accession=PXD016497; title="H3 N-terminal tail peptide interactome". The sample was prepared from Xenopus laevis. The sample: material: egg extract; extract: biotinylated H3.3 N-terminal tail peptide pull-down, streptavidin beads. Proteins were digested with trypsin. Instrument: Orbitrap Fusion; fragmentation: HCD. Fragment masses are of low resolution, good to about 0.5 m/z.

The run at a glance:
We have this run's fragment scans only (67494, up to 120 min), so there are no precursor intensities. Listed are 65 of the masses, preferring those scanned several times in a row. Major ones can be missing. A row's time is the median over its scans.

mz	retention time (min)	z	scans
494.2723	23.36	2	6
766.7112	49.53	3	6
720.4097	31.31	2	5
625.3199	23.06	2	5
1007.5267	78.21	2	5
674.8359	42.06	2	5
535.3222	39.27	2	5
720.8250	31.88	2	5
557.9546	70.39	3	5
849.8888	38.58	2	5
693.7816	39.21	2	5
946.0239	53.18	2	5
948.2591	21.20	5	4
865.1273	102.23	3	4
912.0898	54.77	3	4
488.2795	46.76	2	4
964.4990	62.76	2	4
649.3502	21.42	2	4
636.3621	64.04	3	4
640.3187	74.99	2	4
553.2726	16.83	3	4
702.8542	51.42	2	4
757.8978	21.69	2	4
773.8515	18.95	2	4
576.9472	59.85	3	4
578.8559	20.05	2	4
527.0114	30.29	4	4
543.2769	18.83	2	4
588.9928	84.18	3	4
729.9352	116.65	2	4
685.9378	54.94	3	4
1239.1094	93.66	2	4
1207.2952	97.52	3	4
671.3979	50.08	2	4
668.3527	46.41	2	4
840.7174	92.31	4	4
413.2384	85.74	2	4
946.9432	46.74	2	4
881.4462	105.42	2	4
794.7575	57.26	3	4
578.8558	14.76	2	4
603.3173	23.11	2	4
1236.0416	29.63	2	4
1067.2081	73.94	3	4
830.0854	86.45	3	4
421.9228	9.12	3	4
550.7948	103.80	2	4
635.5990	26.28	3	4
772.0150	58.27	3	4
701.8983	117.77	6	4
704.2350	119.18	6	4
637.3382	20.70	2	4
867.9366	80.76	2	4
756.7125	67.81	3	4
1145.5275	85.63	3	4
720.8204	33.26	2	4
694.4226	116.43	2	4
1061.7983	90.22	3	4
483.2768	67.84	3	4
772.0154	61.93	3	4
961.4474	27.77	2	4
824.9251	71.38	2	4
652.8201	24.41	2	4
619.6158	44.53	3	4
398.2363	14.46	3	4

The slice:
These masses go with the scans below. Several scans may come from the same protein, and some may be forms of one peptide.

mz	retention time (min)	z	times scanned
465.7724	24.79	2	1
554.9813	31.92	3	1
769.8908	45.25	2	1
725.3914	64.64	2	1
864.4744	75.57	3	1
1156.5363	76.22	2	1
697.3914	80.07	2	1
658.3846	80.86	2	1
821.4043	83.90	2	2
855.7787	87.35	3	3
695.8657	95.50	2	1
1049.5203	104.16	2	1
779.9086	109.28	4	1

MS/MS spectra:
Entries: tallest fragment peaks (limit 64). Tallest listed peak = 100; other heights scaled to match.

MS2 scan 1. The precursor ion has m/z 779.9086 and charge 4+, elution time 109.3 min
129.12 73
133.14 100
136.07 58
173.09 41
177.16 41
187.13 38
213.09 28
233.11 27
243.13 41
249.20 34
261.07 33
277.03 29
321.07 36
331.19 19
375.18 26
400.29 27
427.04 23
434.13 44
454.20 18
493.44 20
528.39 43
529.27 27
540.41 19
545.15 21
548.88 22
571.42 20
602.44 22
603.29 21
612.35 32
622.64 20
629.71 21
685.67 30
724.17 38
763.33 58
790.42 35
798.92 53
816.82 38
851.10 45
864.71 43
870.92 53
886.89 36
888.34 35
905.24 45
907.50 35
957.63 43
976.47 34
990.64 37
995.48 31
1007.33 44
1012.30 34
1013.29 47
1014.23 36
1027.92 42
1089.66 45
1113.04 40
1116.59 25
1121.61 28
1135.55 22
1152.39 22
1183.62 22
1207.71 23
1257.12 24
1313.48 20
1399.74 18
Candidate: YLTKEDEDVIHAVTIWIIADFDKPAGR as its M+1 isotope, almost certain, 99%
Peak assignments: {"400.29": "y4", "528.39": "y5", "790.42": "y7", "905.24": "y8", "976.47": "y9", "1089.66": "y10", "886.89": "y16(2+)", "1012.30": "y18(2+)", "1183.62": "y21(2+)", "870.92": "y23(3+)", "277.03": "b2", "864.71": "b15(2+)", "957.63": "b16(2+)", "249.20": "a2", "136.07": "immonium Y"}

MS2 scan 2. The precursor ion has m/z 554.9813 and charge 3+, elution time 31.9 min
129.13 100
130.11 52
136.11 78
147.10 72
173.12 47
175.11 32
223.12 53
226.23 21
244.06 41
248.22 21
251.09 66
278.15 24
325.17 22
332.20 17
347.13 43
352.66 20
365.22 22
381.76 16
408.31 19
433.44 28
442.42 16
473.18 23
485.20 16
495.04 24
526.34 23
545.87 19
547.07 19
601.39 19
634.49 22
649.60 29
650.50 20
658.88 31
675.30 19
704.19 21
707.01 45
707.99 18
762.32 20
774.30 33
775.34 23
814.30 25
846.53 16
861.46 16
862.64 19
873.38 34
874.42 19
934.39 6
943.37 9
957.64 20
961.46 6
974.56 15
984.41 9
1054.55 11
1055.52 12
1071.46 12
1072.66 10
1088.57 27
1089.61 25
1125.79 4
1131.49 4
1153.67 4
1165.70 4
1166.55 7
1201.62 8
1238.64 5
Candidate: HLNPINLVDRGSVTK, almost certain, 99%
Peak assignments: {"147.10": "y1", "248.22": "y2", "347.13": "y3", "762.32": "y7", "381.76": "y7(2+)", "861.46": "y8", "974.56": "y9", "1088.57": "y10", "1201.62": "y11", "601.39": "y11(2+)", "707.01": "y13(2+)", "251.09": "b2", "365.22": "b3", "658.88": "b12(2+)", "129.13": "y1-H2O", "442.42": "b8-H2O(2+)", "223.12": "a2"}

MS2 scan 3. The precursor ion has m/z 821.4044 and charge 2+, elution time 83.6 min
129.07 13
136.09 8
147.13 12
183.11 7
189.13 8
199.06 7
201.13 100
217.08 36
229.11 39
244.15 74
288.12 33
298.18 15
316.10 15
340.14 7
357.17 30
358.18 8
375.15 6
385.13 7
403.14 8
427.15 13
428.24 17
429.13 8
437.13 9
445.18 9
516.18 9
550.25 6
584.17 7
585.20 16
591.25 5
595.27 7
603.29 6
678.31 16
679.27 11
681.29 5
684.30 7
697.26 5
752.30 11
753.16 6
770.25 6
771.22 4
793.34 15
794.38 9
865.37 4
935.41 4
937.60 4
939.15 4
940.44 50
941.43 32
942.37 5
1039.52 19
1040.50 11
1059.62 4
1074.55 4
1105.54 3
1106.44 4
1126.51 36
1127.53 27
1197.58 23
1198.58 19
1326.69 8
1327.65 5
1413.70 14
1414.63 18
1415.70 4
Candidate: DISEASVFDSYALPK, almost certain, 99%
Peak assignments: {"147.13": "y1", "244.15": "y2", "357.17": "y3", "428.24": "y4", "591.25": "y5", "678.31": "y6", "793.34": "y7", "940.44": "y8", "1039.52": "y9", "1126.51": "y10", "1197.58": "y11", "1326.69": "y12", "1413.70": "y13", "229.11": "b2", "316.10": "b3", "445.18": "b4", "516.18": "b5", "603.29": "b6", "129.07": "y1-H2O", "340.14": "y3-NH3", "298.18": "b3-H2O", "427.15": "b4-H2O", "585.20": "b6-H2O", "684.30": "b7-H2O", "201.13": "a2", "288.12": "a3", "136.09": "immonium Y", "358.18": "y3+i", "794.38": "y7+i", "941.43": "y8+i", "1040.50": "y9+i", "1127.53": "y10+i", "1198.58": "y11+i", "1327.65": "y12+i"}

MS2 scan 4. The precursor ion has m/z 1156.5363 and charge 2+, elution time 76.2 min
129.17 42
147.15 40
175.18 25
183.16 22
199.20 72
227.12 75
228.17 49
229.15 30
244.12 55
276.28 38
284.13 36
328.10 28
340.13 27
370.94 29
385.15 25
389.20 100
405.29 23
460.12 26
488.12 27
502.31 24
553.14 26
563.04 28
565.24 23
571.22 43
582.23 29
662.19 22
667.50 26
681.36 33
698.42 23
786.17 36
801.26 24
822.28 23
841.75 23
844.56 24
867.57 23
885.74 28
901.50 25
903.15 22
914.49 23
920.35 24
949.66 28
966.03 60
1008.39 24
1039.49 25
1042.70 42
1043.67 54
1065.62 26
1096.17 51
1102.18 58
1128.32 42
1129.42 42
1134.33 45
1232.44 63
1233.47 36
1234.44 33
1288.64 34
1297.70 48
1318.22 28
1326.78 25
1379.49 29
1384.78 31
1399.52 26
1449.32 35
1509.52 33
Candidate: LLTSTDGDEFSEDDFHLLEK as its M+1 isotope, almost certain, 99%
Peak assignments: {"147.15": "y1", "276.28": "y2", "389.20": "y3", "502.31": "y4", "786.17": "y6", "901.50": "y7", "1232.44": "y10", "1379.49": "y11", "227.12": "b2", "328.10": "b3", "129.17": "y1-H2O", "914.49": "b9-H2O", "199.20": "a2", "1233.47": "y10+i"}

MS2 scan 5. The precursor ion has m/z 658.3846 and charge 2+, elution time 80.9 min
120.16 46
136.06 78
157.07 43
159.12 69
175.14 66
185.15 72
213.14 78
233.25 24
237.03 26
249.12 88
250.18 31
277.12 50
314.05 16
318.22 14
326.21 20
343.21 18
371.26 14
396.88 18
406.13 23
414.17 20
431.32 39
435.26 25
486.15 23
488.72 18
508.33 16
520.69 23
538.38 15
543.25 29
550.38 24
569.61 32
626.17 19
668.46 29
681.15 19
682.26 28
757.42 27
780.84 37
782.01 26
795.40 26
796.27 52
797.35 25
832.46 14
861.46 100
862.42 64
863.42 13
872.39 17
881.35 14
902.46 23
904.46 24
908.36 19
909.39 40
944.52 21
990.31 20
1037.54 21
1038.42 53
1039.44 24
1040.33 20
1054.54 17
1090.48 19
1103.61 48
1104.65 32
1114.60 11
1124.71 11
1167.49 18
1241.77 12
Candidate: LVLEPEVTFLR, almost certain, 99%
Peak assignments: {"175.14": "y1", "435.26": "y3", "318.22": "y5(2+)", "861.46": "y7", "431.32": "y7(2+)", "1103.61": "y9", "213.14": "b2", "326.21": "b3", "881.35": "b8", "157.07": "y1-H2O", "185.15": "a2", "120.16": "immonium F", "862.42": "y7+i", "1104.65": "y9+i"}

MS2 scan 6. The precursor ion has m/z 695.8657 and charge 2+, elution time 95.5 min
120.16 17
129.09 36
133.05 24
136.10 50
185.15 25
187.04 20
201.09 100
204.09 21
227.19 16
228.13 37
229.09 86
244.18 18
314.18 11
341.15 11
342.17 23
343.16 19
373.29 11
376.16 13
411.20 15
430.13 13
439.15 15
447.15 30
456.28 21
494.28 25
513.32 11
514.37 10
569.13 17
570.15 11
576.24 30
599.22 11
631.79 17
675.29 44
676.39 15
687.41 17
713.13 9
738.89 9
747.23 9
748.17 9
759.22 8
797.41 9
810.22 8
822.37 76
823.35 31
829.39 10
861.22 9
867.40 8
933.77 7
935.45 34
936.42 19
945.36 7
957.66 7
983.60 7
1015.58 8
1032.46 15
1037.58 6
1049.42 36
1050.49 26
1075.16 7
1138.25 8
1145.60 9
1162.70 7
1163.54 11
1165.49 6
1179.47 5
Candidate: VELVQLKSDECK, less likely, 25%
Peak assignments: {"494.28": "y4", "822.37": "y7", "1049.42": "y9", "1162.70": "y10", "229.09": "b2", "342.17": "b3", "129.09": "y1-H2O", "1032.46": "y9-NH3", "1145.60": "y10-NH3", "201.09": "a2", "314.18": "a3", "823.35": "y7+i", "1050.49": "y9+i"}

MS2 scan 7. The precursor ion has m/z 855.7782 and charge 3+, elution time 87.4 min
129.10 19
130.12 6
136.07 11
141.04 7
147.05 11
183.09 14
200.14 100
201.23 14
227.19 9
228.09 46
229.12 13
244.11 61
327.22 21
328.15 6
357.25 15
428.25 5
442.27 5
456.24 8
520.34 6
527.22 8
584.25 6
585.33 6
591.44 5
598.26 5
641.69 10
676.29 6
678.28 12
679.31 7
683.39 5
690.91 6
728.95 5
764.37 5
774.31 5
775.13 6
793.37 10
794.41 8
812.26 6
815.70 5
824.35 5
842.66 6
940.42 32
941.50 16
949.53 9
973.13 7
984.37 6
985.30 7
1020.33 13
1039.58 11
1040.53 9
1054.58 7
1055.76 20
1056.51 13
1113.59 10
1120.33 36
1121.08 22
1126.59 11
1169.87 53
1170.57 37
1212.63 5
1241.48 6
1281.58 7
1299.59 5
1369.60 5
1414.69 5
Against scan 3, the neutral mass is about 923.52 Da heavier. The peaks in common include scan 3's y2, y3, y4, y5, y6, y7, y8 and y10.
Candidate: NIVEAAAVRDISEASVFDSYALPK, almost certain, 99%
Peak assignments: {"147.05": "y1", "244.11": "y2", "357.25": "y3", "428.25": "y4", "591.44": "y5", "678.28": "y6", "793.37": "y7", "940.42": "y8", "1126.59": "y10", "984.37": "y18(2+)", "1020.33": "y19(2+)", "1055.76": "y20(2+)", "1120.33": "y21(2+)", "1169.87": "y22(2+)", "228.09": "b2", "327.22": "b3", "456.24": "b4", "527.22": "b5", "598.26": "b6", "129.10": "y1-H2O", "227.19": "y2-NH3", "200.14": "a2", "1039.58": "y9 or b10", "136.07": "immonium Y", "941.50": "y8+i"}

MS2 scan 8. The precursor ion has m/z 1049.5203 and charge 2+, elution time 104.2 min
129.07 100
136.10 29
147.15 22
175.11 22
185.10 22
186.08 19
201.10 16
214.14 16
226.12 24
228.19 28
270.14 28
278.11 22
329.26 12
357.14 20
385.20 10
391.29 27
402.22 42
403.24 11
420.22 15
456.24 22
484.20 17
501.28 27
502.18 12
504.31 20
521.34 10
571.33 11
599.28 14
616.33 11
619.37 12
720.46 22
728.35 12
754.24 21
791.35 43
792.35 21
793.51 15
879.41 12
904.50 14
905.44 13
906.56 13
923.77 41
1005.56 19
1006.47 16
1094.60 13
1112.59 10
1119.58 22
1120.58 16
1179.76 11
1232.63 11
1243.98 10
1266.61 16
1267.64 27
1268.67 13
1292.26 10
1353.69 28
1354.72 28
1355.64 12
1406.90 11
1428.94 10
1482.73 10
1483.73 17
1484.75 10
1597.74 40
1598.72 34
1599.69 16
Candidate: SSLNVDESFNTLATDILMK, almost certain, 99%
Peak assignments: {"147.15": "y1", "278.11": "y2", "391.29": "y3", "504.31": "y4", "619.37": "y5", "720.46": "y6", "791.35": "y7", "904.50": "y8", "1005.56": "y9", "1119.58": "y10", "1266.61": "y11", "1353.69": "y12", "1482.73": "y13", "1597.74": "y14", "175.11": "b2", "402.22": "b4", "501.28": "b5", "616.33": "b6", "129.07": "y1-H2O", "270.14": "b3-H2O", "385.20": "b4-NH3", "484.20": "b5-NH3", "599.28": "b6-NH3", "728.35": "b7-NH3", "403.24": "b4+i", "502.18": "b5+i", "792.35": "y7+i", "1120.58": "y10+i", "1354.72": "y12+i", "1598.72": "y14+i"}

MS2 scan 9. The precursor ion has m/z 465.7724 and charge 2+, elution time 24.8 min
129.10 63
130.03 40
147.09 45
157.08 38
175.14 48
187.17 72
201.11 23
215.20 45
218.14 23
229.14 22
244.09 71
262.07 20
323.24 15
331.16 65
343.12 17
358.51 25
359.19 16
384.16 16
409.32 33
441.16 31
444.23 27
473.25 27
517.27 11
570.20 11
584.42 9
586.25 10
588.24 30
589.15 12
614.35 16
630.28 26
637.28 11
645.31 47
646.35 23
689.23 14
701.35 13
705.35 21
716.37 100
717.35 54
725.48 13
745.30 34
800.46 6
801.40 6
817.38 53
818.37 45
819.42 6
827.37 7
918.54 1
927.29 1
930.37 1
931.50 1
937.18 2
Candidate: ERGEKLAK, about even, 60%
Peak assignments: {"147.09": "y1", "218.14": "y2", "331.16": "y3", "588.24": "y5", "645.31": "y6", "323.24": "y6(2+)", "343.12": "b3", "129.10": "y1-H2O", "201.11": "y2-NH3", "570.20": "y5-H2O", "589.15": "y5+i", "646.35": "y6+i"}

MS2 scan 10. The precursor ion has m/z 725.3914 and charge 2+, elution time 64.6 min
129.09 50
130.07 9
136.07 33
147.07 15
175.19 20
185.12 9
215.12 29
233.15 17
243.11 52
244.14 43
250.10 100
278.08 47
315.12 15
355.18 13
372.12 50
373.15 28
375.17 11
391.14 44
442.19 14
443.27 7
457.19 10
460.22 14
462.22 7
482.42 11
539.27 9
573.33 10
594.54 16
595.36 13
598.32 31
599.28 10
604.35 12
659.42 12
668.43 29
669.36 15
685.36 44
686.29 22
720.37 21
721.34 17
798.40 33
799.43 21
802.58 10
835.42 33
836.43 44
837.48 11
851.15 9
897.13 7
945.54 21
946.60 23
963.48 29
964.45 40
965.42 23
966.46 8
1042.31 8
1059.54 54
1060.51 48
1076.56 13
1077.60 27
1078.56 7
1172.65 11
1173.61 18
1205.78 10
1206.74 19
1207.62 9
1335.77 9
Candidate: NYINFISPSVAPK, almost certain, 99%
Peak assignments: {"147.07": "y1", "244.14": "y2", "315.12": "y3", "598.32": "y6", "685.36": "y7", "798.40": "y8", "945.54": "y9", "1059.54": "y10", "1172.65": "y11", "1335.77": "y12", "278.08": "b2", "391.14": "b3", "129.09": "y1-H2O", "250.10": "a2", "668.43": "y12(2+) or y7-NH3", "136.07": "immonium Y", "599.28": "y6+i", "686.29": "y7+i", "799.43": "y8+i"}

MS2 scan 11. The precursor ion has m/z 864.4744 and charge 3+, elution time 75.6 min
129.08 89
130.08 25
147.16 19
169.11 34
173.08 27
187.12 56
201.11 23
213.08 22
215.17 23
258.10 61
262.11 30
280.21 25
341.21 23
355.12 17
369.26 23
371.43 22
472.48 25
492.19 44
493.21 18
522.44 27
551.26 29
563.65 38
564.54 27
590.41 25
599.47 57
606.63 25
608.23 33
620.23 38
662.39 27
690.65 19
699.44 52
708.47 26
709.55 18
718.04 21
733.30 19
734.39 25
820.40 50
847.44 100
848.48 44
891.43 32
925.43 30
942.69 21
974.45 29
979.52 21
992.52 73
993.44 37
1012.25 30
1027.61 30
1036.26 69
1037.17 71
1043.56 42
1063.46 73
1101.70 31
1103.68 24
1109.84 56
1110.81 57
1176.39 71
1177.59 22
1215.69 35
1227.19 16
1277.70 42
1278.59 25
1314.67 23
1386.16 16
Candidate: IQLHGIGQPVTAVTLATASLQTEKD, almost certain, 99%
Peak assignments: {"262.11": "y2", "492.19": "y4", "620.23": "y5", "733.30": "y6", "820.40": "y7", "891.43": "y8", "992.52": "y9", "1063.46": "y10", "1277.70": "y12", "355.12": "b3", "662.39": "b6", "847.44": "b8", "1043.56": "b10", "522.44": "b10(2+)", "1215.69": "b12", "608.23": "b12(2+)", "1314.67": "b13", "708.47": "b14(2+)", "974.45": "y9-H2O", "599.47": "b12-H2O(2+)", "699.44": "b14-H2O(2+)", "493.21": "y4+i", "848.48": "b8+i", "993.44": "y9+i", "1278.59": "y12+i"}

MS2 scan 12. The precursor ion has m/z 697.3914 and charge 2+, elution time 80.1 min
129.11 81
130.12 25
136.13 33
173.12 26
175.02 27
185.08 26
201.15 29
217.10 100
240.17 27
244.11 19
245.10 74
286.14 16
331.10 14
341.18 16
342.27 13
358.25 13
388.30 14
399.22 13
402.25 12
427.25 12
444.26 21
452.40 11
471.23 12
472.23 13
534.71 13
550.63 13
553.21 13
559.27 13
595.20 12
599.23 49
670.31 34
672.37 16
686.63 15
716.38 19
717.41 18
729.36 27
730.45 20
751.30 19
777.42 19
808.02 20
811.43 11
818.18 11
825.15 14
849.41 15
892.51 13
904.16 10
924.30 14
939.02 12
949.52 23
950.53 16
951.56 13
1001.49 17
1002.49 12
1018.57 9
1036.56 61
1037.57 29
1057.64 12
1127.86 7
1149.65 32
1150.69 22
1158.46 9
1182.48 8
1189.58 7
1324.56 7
Candidate: MLLSGYGVELAIK, almost certain, 99%
Peak assignments: {"331.10": "y3", "444.26": "y4", "672.37": "y6", "729.36": "y7", "892.51": "y8", "949.52": "y9", "1036.56": "y10", "1149.65": "y11", "245.10": "b2", "358.25": "b3", "129.11": "y1-H2O", "1018.57": "y10-H2O", "217.10": "a2", "427.25": "b4-H2O or y4-NH3", "136.13": "immonium Y", "1037.57": "y10+i", "1150.69": "y11+i"}

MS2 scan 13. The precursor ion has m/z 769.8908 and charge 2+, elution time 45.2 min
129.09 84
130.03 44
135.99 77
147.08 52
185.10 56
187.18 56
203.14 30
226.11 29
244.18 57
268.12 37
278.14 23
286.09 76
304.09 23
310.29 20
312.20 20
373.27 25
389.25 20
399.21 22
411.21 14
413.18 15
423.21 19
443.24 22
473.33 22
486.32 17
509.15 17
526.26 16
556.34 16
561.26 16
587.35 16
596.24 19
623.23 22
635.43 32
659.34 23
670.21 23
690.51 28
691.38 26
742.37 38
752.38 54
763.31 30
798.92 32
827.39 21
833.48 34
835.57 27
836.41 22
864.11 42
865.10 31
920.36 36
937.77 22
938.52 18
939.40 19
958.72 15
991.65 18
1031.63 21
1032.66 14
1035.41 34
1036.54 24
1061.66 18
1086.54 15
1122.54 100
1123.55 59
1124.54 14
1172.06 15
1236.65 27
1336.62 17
Candidate: TTTLSN[Deamidated]SAASNLVMK, almost certain, 98%
Peak assignments: {"147.08": "y1", "278.14": "y2", "691.38": "y6", "833.48": "y8", "920.36": "y9", "1035.41": "y10", "1122.54": "y11", "1336.62": "y13", "203.14": "b2", "304.09": "b3", "129.09": "y1-H2O", "473.33": "y4-NH3", "587.35": "y5-NH3", "185.10": "b2-H2O", "286.09": "b3-H2O", "399.21": "b4-H2O", "486.32": "b5-H2O", "389.25": "a4", "1036.54": "y10+i", "1123.55": "y11+i"}

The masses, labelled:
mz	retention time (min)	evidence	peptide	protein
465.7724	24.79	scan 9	ERGEKLAK (uncertain)	rab13.L, if the peptide is right
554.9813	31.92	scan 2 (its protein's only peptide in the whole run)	HLNPINLVDRGSVTK	RNA 3'-terminal phosphate cyclase (A0A974D507) (rests on one peptide)
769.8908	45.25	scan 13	TTTLSN[Deamidated]SAASNLVMK	uggt2.L
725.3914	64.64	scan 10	NYINFISPSVAPK	uggt2.L
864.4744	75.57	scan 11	IQLHGIGQPVTAVTLATASLQTEKD	gabpa.S
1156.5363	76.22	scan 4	LLTSTDGDEFSEDDFHLLEK as its M+1 isotope	uggt2.L
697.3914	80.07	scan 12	MLLSGYGVELAIK	uggt2.L
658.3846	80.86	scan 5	LVLEPEVTFLR	uggt2.L
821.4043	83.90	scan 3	DISEASVFDSYALPK	rps26.S
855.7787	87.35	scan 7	NIVEAAAVRDISEASVFDSYALPK	rps26.S
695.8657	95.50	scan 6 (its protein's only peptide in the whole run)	VELVQLKSDECK (only a guess)	prkg1.S, if the peptide is right (rests on one peptide)
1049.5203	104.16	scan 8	SSLNVDESFNTLATDILMK	rab13.L
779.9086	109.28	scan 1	YLTKEDEDVIHAVTIWIIADFDKPAGR as its M+1 isotope	uggt2.L

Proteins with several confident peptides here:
- Scans 1, 4, 5, 10, 12 and 13: 6 peptides of UDP-glucose ceramide glucosyltransferase-like 1 (uggt2.L, A0A1L8HH73). These scans cover residues 219-231, 683-695, 722-748, 872-891, 908-922 and 1012-1022 of its 1518 residues.
- Scans 3 and 7: 2 peptides of 40S ribosomal protein S26 (rps26.S, A0A8J0UKA4). These scans cover residues 55-78 of its 127 residues.